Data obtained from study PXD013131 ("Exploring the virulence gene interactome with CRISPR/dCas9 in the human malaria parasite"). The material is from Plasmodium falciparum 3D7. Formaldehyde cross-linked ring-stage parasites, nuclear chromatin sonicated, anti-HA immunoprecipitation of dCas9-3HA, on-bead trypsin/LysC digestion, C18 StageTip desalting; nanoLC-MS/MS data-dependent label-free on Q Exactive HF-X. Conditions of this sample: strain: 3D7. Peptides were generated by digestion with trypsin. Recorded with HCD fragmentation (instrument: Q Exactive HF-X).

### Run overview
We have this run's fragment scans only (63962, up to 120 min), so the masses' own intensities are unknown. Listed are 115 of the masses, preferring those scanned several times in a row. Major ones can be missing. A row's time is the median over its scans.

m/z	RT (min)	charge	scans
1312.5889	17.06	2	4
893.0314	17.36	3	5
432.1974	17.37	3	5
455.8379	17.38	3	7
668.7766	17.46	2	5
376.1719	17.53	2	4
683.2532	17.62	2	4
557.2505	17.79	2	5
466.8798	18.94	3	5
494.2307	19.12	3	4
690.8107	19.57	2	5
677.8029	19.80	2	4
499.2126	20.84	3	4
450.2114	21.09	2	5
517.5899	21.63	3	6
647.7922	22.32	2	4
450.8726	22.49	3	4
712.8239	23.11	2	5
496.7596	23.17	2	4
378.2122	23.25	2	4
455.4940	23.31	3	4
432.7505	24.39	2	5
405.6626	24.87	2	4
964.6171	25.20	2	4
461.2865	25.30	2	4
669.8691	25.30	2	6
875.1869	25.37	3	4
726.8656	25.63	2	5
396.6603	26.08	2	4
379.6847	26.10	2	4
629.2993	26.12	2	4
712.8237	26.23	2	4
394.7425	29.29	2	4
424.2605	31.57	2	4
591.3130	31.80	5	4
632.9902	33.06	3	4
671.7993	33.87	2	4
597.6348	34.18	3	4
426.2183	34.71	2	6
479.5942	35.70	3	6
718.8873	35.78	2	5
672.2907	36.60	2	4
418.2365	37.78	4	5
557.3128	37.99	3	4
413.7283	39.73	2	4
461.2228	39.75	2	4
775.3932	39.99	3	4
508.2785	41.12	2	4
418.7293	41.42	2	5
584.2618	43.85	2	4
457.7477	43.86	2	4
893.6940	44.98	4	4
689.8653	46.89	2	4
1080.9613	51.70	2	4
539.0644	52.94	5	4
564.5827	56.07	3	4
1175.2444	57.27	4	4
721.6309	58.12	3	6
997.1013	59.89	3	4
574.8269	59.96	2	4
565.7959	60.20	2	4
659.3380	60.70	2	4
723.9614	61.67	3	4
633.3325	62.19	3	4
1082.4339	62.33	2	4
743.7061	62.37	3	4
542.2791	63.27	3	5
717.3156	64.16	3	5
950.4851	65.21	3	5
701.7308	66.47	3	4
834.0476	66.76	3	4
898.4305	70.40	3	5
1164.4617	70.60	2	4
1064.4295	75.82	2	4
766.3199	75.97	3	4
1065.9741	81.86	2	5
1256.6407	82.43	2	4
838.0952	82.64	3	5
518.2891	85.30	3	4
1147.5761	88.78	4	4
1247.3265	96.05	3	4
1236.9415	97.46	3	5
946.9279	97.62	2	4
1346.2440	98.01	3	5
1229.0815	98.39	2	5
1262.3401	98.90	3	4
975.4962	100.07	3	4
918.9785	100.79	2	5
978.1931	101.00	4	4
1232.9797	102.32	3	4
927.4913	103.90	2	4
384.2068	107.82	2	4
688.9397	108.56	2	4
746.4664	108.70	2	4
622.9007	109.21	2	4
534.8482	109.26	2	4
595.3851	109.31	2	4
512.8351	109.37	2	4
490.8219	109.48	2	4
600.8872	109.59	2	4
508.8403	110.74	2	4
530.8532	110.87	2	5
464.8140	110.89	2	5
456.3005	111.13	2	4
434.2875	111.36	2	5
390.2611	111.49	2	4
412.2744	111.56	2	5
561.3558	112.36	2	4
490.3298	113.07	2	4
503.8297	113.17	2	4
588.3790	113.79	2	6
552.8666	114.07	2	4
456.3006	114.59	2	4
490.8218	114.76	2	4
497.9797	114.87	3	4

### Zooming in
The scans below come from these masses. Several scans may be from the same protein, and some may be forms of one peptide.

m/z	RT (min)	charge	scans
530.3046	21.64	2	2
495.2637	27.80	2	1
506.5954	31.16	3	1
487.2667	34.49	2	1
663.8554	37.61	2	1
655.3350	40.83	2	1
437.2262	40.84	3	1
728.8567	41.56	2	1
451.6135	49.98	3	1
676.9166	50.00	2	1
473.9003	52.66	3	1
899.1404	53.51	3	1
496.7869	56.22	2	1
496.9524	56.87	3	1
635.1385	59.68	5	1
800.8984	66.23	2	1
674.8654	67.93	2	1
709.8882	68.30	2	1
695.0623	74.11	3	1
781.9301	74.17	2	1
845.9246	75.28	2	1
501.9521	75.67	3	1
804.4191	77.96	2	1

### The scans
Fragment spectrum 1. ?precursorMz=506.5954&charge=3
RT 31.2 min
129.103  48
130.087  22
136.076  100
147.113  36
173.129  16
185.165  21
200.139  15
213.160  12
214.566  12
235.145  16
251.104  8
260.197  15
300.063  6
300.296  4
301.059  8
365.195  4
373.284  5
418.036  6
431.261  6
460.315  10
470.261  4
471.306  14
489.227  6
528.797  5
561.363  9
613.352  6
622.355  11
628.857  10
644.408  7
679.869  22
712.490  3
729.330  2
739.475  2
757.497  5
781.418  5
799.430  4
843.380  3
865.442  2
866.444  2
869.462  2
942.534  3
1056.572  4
Top hit: NIHSYNNNTSLLK
Certainty: 0.99
Peaks accounted for: 147.113 y1; 260.197 y2; 373.284 y3; 460.315 y4; 561.363 y5; 365.195 b3; 729.330 b6; 843.380 b7; 129.103 y1-H2O; 130.087 y1-NH3; 200.139 a2; 251.104 internal-SY; 136.076 imm. Y

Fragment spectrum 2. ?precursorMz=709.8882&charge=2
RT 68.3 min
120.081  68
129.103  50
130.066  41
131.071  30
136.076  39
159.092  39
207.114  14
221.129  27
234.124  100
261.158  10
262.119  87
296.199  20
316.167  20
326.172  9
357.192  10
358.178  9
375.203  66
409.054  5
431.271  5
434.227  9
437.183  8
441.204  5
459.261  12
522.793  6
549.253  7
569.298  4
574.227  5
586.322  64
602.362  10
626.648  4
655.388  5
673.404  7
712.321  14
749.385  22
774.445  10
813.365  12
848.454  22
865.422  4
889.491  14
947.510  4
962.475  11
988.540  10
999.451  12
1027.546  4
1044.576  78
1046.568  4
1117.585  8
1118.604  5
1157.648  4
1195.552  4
Top hit: NFIPVVYPVENK
Certainty: 0.99
Peaks accounted for: 261.158 y2; 586.322 y5; 749.385 y6; 848.454 y7; 1044.576 y9; 522.793 y9 2+; 262.119 b2; 375.203 b3; 129.103 y1-H2O; 569.298 y5-NH3; 1027.546 y9-NH3; 357.192 b3-H2O; 358.178 b3-NH3; 234.124 a2; 296.199 internal-PVV; 326.172 internal-PVE; 459.261 internal-PVVY; 655.388 internal-PVVYPV; 120.081 imm. F; 136.076 imm. Y

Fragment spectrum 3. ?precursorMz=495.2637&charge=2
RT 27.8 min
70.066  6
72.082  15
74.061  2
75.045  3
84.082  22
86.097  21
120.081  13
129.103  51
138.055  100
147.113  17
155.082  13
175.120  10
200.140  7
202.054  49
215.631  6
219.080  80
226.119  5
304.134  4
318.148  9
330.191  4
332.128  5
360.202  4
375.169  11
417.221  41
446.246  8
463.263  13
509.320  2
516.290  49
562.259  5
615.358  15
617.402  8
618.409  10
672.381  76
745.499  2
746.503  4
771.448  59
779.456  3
Top hit: AM[Oxidation]VGVVGAGGR
Certainty: 0.99
Peaks accounted for: 175.120 y1; 360.202 y4; 417.221 y5; 516.290 y6; 615.358 y7; 672.381 y8; 771.448 y9; 219.080 b2; 318.148 b3; 375.169 b4; 155.082 b2-CH4SO; 463.263 parent-CH4SO 2+; 304.134 internal-M[Oxidation]VG; 72.082 imm. V

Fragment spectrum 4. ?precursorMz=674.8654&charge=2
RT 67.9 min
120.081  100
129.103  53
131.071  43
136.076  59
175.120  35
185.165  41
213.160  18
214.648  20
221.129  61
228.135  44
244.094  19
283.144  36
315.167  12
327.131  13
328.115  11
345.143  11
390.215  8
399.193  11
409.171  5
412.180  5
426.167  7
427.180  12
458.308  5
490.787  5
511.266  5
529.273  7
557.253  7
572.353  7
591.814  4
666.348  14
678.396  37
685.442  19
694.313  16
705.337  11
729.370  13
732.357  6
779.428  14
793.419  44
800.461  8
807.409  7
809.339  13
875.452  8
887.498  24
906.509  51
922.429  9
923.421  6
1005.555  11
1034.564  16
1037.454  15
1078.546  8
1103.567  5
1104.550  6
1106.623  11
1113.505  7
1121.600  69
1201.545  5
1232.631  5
Top hit: VQSFSDINGLLR
Certainty: 0.99
Peaks accounted for: 175.120 y1; 458.308 y4; 572.353 y5; 685.442 y6; 800.461 y7; 887.498 y8; 1034.564 y9; 1121.600 y10; 228.135 b2; 315.167 b3; 1232.631 y11-NH3; 666.348 parent-NH3 2+; 120.081 imm. F

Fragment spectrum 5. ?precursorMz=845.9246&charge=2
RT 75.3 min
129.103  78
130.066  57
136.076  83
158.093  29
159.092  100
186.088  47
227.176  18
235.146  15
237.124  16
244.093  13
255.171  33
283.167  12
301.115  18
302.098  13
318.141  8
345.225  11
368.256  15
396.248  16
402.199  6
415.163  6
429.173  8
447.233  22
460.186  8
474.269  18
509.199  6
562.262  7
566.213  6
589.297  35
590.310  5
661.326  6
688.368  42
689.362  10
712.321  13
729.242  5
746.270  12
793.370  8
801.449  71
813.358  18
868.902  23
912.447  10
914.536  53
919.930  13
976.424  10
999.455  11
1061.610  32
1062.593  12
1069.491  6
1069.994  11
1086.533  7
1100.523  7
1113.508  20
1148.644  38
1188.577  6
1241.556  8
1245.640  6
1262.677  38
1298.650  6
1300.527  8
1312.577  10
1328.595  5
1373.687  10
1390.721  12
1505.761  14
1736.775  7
Top hit: NADQNSFIIVDELGR
Certainty: 0.99
Peaks accounted for: 345.225 y3; 474.269 y4; 589.297 y5; 688.368 y6; 801.449 y7; 914.536 y8; 1061.610 y9; 1148.644 y10; 1262.677 y11; 1390.721 y12; 1505.761 y13; 186.088 b2; 301.115 b3; 429.173 b4; 1245.640 y11-NH3; 158.093 a2

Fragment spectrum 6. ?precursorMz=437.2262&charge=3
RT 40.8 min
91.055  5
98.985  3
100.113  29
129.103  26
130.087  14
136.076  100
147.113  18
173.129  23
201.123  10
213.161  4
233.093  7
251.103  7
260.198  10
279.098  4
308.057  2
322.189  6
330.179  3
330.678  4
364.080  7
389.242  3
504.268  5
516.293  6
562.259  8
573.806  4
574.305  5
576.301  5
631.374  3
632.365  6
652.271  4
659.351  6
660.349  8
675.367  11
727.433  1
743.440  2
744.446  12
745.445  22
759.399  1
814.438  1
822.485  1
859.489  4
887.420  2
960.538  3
Top hit: YDATNLKDELK
Certainty: 0.99
Peaks accounted for: 147.113 y1; 260.198 y2; 389.242 y3; 504.268 y4; 632.365 y5; 745.445 y6; 859.489 y7; 960.538 y8; 516.293 y9 2+; 573.806 y10 2+; 279.098 b2; 129.103 y1-H2O; 130.087 y1-NH3; 727.433 y6-H2O; 251.103 a2; 136.076 imm. Y; 574.305 y10 2+ 13C

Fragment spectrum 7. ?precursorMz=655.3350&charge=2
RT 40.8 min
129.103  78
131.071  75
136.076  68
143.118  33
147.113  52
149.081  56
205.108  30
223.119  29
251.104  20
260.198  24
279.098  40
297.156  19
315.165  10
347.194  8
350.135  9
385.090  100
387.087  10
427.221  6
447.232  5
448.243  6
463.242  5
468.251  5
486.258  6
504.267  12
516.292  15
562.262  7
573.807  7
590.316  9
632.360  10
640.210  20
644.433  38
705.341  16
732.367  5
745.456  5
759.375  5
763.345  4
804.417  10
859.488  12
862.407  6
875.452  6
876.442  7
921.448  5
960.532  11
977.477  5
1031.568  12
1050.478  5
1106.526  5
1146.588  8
The same neutral mass as scan 6, in a different charge state and at about the same time. The peaks in common include scan 6's y2, y4, y5, y6, y7, y8, y9 2+ and y10 2+.
Top hit: YDATNLKDELK
Certainty: 0.99
Peaks accounted for: 147.113 y1; 260.198 y2; 504.267 y4; 632.360 y5; 745.456 y6; 859.488 y7; 960.532 y8; 1031.568 y9; 516.292 y9 2+; 1146.588 y10; 573.807 y10 2+; 279.098 b2; 350.135 b3; 1050.478 b9; 129.103 y1-H2O; 486.258 y4-H2O; 251.104 a2; 136.076 imm. Y

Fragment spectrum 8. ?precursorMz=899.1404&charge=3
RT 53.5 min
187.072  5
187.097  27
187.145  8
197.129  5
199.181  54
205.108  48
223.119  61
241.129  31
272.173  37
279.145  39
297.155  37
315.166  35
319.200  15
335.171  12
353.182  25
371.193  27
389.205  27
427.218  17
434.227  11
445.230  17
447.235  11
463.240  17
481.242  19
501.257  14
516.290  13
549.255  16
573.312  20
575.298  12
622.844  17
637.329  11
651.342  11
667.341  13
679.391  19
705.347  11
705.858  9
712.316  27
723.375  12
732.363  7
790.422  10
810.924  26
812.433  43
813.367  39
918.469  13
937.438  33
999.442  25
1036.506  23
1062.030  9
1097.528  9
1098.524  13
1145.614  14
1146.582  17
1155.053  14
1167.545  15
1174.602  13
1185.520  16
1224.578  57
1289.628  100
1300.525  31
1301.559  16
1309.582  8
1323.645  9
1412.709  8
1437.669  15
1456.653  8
Top hit: LIPAKEHGAVQINVGMVDANGVYNGK as its M+1 isotope
Certainty: 0.90
Peaks accounted for: 481.242 y4; 637.329 y6; 937.438 y9; 1036.506 y10; 1167.545 y11; 1224.578 y12; 1323.645 y13; 1437.669 y14; 199.181 a2

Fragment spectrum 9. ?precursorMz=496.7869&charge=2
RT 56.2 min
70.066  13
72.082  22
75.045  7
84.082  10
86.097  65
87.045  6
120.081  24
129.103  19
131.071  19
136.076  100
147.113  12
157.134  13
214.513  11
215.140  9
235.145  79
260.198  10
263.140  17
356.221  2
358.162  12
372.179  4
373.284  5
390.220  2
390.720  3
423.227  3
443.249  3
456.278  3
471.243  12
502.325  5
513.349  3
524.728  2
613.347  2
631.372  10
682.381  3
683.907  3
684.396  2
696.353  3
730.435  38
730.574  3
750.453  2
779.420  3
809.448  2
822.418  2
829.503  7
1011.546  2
Top hit: YVVEELIK
Certainty: 0.99
Peaks accounted for: 147.113 y1; 260.198 y2; 373.284 y3; 502.325 y4; 631.372 y5; 730.435 y6; 829.503 y7; 263.140 b2; 129.103 y1-H2O; 235.145 a2; 356.221 internal-ELI; 358.162 internal-VEE; 372.179 internal-EEL; 471.243 internal-VEEL; 72.082 imm. V; 84.082 imm. K-NH3; 86.097 imm. L/I; 136.076 imm. Y

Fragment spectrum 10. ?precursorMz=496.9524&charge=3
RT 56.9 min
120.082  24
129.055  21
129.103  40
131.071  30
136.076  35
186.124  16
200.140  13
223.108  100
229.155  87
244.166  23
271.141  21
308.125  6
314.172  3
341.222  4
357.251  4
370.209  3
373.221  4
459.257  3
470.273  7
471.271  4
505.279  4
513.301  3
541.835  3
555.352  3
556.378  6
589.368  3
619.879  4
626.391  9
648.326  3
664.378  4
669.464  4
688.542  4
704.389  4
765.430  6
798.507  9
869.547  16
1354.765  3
Top hit: SYGVNVAEIAKLPK
Certainty: 0.99
Peaks accounted for: 244.166 y2; 357.251 y3; 556.378 y5; 669.464 y6; 798.507 y7; 869.547 y8; 541.835 y10 2+; 619.879 y12 2+; 308.125 b3; 129.103 y1-H2O; 223.108 a2; 271.141 internal-GVN; 314.172 internal-AEI; 370.209 internal-GVNV; 136.076 imm. Y

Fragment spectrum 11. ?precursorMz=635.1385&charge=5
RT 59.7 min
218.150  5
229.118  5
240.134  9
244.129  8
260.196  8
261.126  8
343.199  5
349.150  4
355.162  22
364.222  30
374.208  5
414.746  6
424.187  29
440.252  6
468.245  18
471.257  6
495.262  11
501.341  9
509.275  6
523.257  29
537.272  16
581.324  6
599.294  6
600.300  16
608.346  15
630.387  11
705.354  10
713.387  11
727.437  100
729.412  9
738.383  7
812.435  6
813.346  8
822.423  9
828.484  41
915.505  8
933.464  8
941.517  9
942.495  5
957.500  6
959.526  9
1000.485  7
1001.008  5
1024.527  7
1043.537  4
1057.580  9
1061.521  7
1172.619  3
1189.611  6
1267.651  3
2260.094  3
Top hit: IDKNEIGYQKPLDEKEVNVMTPEQILK
Certainty: 0.99
Peaks accounted for: 260.196 y2; 501.341 y4; 630.387 y5; 727.437 y6; 364.222 y6 2+; 828.484 y7; 414.746 y7 2+; 959.526 y8; 1172.619 y10; 229.118 b2; 471.257 b4; 600.300 b5; 713.387 b6; 933.464 b8; 1061.521 b9; 1189.611 b10; 822.423 b14 2+; 705.354 b18 3+; 738.383 b19 3+; 941.517 y8-H2O; 942.495 y8-NH3; 244.129 internal-DK; 349.150 internal-GYQ; 355.162 internal-PEQ; 468.245 internal-PEQI

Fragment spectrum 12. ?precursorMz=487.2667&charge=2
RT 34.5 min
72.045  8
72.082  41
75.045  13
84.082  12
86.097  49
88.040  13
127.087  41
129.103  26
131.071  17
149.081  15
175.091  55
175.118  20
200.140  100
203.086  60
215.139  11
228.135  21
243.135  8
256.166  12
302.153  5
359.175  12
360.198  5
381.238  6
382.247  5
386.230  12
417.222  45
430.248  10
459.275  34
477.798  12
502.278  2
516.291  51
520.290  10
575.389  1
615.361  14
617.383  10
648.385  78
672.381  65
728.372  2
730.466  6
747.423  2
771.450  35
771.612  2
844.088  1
Against scan 3, this peptide measures about 15.99 Da lighter. Recurring here: that scan's y1, y4, y5, y6, y7, y8 and y9. Shifted by that mass: scan 3's b2 to 203.086, b3 to 302.153, b4 to 359.175.
Top hit: AMVGVVGAGGR
Certainty: 0.99
Peaks accounted for: 175.118 y1; 360.198 y4; 417.222 y5; 516.291 y6; 615.361 y7; 672.381 y8; 771.450 y9; 386.230 y9 2+; 203.086 b2; 302.153 b3; 359.175 b4; 175.091 a2; 228.135 internal-VGA; 256.166 internal-VGV; 72.082 imm. V

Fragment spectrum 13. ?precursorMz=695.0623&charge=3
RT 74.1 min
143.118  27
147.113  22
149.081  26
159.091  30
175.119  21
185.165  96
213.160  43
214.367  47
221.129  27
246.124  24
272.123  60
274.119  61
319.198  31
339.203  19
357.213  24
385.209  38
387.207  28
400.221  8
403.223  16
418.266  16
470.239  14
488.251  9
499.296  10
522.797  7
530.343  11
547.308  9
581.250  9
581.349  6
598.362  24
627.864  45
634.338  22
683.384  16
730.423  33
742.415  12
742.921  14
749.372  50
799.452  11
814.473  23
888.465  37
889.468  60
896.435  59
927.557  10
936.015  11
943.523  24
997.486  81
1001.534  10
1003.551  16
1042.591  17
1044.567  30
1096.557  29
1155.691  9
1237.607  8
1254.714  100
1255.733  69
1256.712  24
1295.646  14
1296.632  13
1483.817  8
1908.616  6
Top hit: LVSWLTQPLTNVAEINKR as its M+1 isotope
Certainty: 0.90
Peaks accounted for: 175.119 y1; 530.343 y4; 730.423 y6; 943.523 y8; 1044.567 y9; 522.797 y9 2+; 1254.714 y11; 627.864 y11 2+; 1483.817 y13; 742.415 y13 2+; 213.160 b2; 683.384 y12-NH3 2+; 581.349 b5-H2O; 185.165 a2; 339.203 internal-QPL; 488.251 internal-SWLT; 159.091 imm. W; 742.921 y13 2+ 13C

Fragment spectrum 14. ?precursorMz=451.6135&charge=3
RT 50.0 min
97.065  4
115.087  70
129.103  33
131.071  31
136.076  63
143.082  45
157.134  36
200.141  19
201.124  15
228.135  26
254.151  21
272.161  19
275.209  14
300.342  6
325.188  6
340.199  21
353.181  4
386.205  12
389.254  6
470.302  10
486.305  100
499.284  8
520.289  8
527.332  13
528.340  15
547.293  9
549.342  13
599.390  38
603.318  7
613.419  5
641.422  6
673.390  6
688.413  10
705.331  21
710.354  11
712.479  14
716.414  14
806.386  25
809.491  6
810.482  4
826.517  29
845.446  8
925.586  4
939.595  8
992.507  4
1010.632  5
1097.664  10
Top hit: AAISALNILPNKK
Certainty: 0.99
Peaks accounted for: 275.209 y2; 389.254 y3; 486.305 y4; 599.390 y5; 712.479 y6; 826.517 y7; 939.595 y8; 470.302 y8 2+; 1010.632 y9; 1097.664 y10; 549.342 y10 2+; 143.082 b2; 129.103 y1-H2O; 809.491 y7-NH3; 325.188 b4-H2O; 115.087 a2; 200.141 internal-LN-CO; 201.124 internal-IS; 228.135 internal-LN; 254.151 internal-AIS-H2O; 272.161 internal-AIS; 340.199 internal-PNK; 386.205 internal-SALN

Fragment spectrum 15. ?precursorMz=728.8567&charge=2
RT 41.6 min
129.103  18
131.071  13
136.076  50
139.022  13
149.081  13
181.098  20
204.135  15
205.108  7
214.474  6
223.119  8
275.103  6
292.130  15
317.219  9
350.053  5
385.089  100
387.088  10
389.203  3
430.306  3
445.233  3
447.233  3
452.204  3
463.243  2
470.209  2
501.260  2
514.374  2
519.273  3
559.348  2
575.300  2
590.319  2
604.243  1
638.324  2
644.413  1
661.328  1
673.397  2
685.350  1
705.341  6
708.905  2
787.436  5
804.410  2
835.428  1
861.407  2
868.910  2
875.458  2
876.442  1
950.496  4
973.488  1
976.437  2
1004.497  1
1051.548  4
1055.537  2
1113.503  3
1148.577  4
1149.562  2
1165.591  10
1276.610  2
Top hit: YQNTYNNEILGK
Certainty: 0.99
Peaks accounted for: 204.135 y2; 317.219 y3; 430.306 y4; 559.348 y5; 673.397 y6; 787.436 y7; 950.496 y8; 1051.548 y9; 1165.591 y10; 292.130 b2; 129.103 y1-H2O; 1148.577 y10-NH3; 1276.610 y11-NH3; 638.324 y11-H2O 2+; 275.103 b2-NH3; 136.076 imm. Y

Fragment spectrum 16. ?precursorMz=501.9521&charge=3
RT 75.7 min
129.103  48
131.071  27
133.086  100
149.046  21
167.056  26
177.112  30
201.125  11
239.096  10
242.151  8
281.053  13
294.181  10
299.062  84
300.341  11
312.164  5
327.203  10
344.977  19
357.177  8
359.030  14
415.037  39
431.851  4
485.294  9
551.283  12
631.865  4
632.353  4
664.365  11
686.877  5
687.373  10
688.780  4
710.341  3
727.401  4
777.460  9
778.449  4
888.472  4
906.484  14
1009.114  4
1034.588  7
Top hit: LQDIKELLEQFK
Certainty: 0.99
Peaks accounted for: 294.181 y2; 551.283 y4; 664.365 y5; 777.460 y6; 906.484 y7; 1034.588 y8; 631.865 y10 2+; 242.151 b2; 357.177 b3; 727.401 b6; 129.103 y1-H2O; 888.472 y7-H2O; 686.877 y11-H2O 2+; 687.373 y11-NH3 2+

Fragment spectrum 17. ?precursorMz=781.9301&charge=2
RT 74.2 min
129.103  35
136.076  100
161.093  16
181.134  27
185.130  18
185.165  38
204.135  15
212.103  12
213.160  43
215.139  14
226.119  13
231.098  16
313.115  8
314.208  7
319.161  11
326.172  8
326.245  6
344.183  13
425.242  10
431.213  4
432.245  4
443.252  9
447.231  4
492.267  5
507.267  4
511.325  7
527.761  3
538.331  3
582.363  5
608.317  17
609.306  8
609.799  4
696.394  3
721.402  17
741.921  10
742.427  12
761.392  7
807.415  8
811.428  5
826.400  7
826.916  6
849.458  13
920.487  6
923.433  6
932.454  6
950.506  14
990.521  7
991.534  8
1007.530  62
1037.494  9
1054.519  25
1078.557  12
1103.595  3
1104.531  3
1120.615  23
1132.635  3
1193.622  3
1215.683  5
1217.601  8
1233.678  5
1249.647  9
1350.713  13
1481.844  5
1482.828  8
Top hit: VLTELGTQITNAFR
Certainty: 0.99
Peaks accounted for: 507.267 y4; 608.317 y5; 721.402 y6; 849.458 y7; 950.506 y8; 1007.530 y9; 1120.615 y10; 1249.647 y11; 1350.713 y12; 213.160 b2; 314.208 b3; 443.252 b4; 1103.595 y10-NH3; 425.242 b4-H2O; 538.331 b5-H2O; 696.394 b7-H2O; 185.165 a2; 326.172 internal-LTE-H2O; 344.183 internal-LTE

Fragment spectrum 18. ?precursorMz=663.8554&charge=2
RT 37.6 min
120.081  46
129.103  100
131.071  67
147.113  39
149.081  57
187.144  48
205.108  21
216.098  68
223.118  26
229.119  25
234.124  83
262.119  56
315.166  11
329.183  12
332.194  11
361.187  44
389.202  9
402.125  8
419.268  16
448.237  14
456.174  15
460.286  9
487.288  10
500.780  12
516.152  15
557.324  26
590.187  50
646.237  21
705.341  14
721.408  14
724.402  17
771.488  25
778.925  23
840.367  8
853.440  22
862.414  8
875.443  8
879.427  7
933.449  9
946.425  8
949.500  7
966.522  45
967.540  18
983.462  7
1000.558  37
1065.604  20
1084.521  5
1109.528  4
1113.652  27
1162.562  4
Top hit: NFVLETYKNAK
Certainty: 0.99
Peaks accounted for: 147.113 y1; 332.194 y3; 460.286 y4; 724.402 y6; 853.440 y7; 966.522 y8; 1065.604 y9; 262.119 b2; 361.187 b3; 129.103 y1-H2O; 315.166 y3-NH3; 949.500 y8-NH3; 234.124 a2; 120.081 imm. F

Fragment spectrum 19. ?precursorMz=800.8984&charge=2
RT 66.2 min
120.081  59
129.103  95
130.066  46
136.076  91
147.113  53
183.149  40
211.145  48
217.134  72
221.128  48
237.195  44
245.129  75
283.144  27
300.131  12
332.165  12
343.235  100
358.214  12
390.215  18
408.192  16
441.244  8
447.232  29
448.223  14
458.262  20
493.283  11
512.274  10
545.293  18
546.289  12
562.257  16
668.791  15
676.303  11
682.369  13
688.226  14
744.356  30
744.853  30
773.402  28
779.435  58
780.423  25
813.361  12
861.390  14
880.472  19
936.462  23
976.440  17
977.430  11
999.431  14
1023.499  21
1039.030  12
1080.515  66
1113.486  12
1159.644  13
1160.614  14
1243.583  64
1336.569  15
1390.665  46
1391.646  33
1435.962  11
Top hit: IPFYGSYSEVDPVK
Certainty: 0.99
Peaks accounted for: 147.113 y1; 343.235 y3; 458.262 y4; 773.402 y7; 936.462 y8; 1023.499 y9; 1080.515 y10; 1243.583 y11; 1390.665 y12; 744.356 y13 2+; 211.145 b2; 358.214 b3; 129.103 y1-H2O; 183.149 a2; 217.134 internal-PF-CO; 245.129 internal-PF; 408.192 internal-PFY; 120.081 imm. F; 136.076 imm. Y; 744.853 y13 2+ 13C

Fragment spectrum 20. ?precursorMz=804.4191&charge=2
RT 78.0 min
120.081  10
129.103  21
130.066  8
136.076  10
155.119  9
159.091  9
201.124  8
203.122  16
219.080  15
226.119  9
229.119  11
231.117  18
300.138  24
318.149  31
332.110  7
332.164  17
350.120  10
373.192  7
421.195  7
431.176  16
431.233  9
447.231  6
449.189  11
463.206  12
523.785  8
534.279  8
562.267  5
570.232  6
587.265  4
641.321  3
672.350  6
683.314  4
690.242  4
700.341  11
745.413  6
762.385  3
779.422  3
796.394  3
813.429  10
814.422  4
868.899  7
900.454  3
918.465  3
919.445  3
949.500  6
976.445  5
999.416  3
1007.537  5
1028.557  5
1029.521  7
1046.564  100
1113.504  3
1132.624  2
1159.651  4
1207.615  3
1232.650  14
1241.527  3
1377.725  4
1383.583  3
Top hit: VMSMIPGFGNNLISK
Certainty: 0.90
Peaks accounted for: 745.413 y7; 949.500 y9; 1046.564 y10; 523.785 y10 2+; 1159.651 y11; 1377.725 y13; 231.117 b2; 318.149 b3; 449.189 b4; 562.267 b5; 129.103 y1-H2O; 1028.557 y10-H2O; 1029.521 y10-NH3; 300.138 b3-H2O; 431.176 b4-H2O; 641.321 b6-H2O; 203.122 a2; 421.195 a4; 534.279 a5; 201.124 internal-IS; 219.080 internal-MS; 332.110 internal-MSM-H2O; 332.164 internal-SMI; 350.120 internal-MSM; 463.206 internal-MSMI; 120.081 imm. F

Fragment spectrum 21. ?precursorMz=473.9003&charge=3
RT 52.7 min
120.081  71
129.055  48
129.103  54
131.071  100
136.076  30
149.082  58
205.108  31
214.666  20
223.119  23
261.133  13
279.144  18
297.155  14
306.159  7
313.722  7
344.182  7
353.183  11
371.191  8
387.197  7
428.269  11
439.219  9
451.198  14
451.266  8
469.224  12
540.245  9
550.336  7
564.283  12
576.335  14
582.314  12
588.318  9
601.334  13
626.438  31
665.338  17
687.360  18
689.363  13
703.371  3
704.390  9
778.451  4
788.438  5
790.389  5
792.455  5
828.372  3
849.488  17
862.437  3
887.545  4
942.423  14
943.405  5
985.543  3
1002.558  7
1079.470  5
Top hit: INIHNMDLYMR
Certainty: 0.90
Peaks accounted for: 306.159 y2; 469.224 y3; 582.314 y4; 828.372 y6; 942.423 y7; 1079.470 y8; 540.245 y8 2+; 353.183 b6-H2O 2+; 136.076 imm. Y

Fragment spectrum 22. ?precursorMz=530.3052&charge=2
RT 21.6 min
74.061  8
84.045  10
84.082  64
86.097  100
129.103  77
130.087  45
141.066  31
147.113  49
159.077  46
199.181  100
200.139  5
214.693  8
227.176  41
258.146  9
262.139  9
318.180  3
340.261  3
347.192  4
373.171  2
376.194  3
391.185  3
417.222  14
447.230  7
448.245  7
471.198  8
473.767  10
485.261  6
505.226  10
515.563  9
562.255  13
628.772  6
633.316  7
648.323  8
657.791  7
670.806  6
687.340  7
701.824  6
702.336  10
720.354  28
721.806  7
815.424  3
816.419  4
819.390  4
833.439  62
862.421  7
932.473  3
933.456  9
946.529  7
Top hit: IILSKNEDK
Certainty: 0.99
Peaks accounted for: 147.113 y1; 262.139 y2; 391.185 y3; 505.226 y4; 633.316 y5; 720.354 y6; 833.439 y7; 417.222 y7 2+; 946.529 y8; 473.767 y8 2+; 227.176 b2; 340.261 b3; 129.103 y1-H2O; 130.087 y1-NH3; 373.171 y3-H2O; 702.336 y6-H2O; 815.424 y7-H2O; 816.419 y7-NH3; 448.245 b8-H2O 2+; 199.181 a2; 84.045 imm. E-H2O; 84.082 imm. K-NH3; 86.097 imm. L/I

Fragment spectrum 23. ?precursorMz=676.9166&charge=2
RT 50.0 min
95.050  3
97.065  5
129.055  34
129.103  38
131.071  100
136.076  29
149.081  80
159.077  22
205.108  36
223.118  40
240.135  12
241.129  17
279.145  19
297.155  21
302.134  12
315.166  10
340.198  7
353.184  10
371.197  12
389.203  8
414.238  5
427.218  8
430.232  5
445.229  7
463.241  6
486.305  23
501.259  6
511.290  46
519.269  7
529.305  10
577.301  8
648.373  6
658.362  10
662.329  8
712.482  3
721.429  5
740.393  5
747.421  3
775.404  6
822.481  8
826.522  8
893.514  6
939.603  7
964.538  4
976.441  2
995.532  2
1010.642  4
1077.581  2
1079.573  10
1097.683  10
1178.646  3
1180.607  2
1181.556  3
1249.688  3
Same neutral mass as scan 14, in a different charge state and at about the same time. The peaks in common include that scan's y4, y6, y7, y8, y9 and y10.
Top hit: AAISALNILPNKK
Certainty: 0.90
Peaks accounted for: 486.305 y4; 712.482 y6; 826.522 y7; 939.603 y8; 1010.642 y9; 1097.683 y10; 414.238 b5; 129.103 y1-H2O

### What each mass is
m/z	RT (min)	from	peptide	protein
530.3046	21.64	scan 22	IILSKNEDK	ALBA2
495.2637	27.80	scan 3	AM[Oxidation]VGVVGAGGR	60S ribosomal protein L2 (Q8I3T9)
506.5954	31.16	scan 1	NIHSYNNNTSLLK	DNA mismatch repair protein MSH2, putative (Q8ILI9)
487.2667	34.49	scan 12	AMVGVVGAGGR	60S ribosomal protein L2 (Q8I3T9)
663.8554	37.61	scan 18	NFVLETYKNAK	Thioredoxin-related protein, putative (Q8IDH5)
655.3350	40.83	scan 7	YDATNLKDELK	DNA mismatch repair protein MSH2, putative (Q8ILI9)
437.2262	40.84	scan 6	YDATNLKDELK	DNA mismatch repair protein MSH2, putative (Q8ILI9)
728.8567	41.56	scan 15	YQNTYNNEILGK	Importin-7, putative (C0H4L1)
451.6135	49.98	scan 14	AAISALNILPNKK	DNA mismatch repair protein MSH2, putative (Q8ILI9)
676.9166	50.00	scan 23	AAISALNILPNKK	DNA mismatch repair protein MSH2, putative (Q8ILI9)
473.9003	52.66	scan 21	INIHNMDLYMR	DNA mismatch repair protein MSH2, putative (Q8ILI9)
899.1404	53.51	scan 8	LIPAKEHGAVQINVGMVDANGVYNGK as its M+1 isotope	40S ribosomal protein S21 (Q8IHS5)
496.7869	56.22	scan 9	YVVEELIK	Signal recognition particle 54 kDa protein (Q8IKX4)
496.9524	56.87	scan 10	SYGVNVAEIAKLPK	DNA mismatch repair protein MSH2, putative (Q8ILI9)
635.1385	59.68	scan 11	IDKNEIGYQKPLDEKEVNVMTPEQILK	ALBA2
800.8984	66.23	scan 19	IPFYGSYSEVDPVK	Signal recognition particle 54 kDa protein (Q8IKX4)
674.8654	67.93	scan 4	VQSFSDINGLLR	Importin-7, putative (C0H4L1)
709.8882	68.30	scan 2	NFIPVVYPVENK	Uncharacterized protein (O77326)
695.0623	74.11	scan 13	LVSWLTQPLTNVAEINKR as its M+1 isotope	DNA mismatch repair protein MSH2, putative (Q8ILI9)
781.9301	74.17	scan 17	VLTELGTQITNAFR	Signal recognition particle 54 kDa protein (Q8IKX4)
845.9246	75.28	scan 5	NADQNSFIIVDELGR	DNA mismatch repair protein MSH2, putative (Q8ILI9)
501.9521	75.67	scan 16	LQDIKELLEQFK	Signal recognition particle 54 kDa protein (Q8IKX4)
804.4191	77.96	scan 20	VMSMIPGFGNNLISK	Signal recognition particle 54 kDa protein (Q8IKX4)

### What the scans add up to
- Scans 1, 5, 6, 7, 10, 13, 14, 21 and 23: 7 peptides of DNA mismatch repair protein MSH2, putative (PF3D7_1427500, Q8ILI9). These scans cover residues 99-109, 155-165, 169-194, 208-225, 629-643 and 718-731 of its 811 residues.
- Scans 4 and 15: 2 peptides of Importin-7, putative (PF3D7_0706000, C0H4L1). These scans cover residues 520-531 and 1198-1209 of its 1229 residues.
- Scans 9, 16, 17, 19 and 20: 5 peptides of Signal recognition particle 54 kDa protein (PF3D7_1450100, Q8IKX4). These scans cover residues 2-15, 78-85, 157-170, 349-363 and 410-421 of its 500 residues.
- Scans 11 and 22: 2 peptides of DNA/RNA-binding protein ALBA2 (ALBA2, Q8IDN4). These scans cover residues 136-171 of its 211 residues.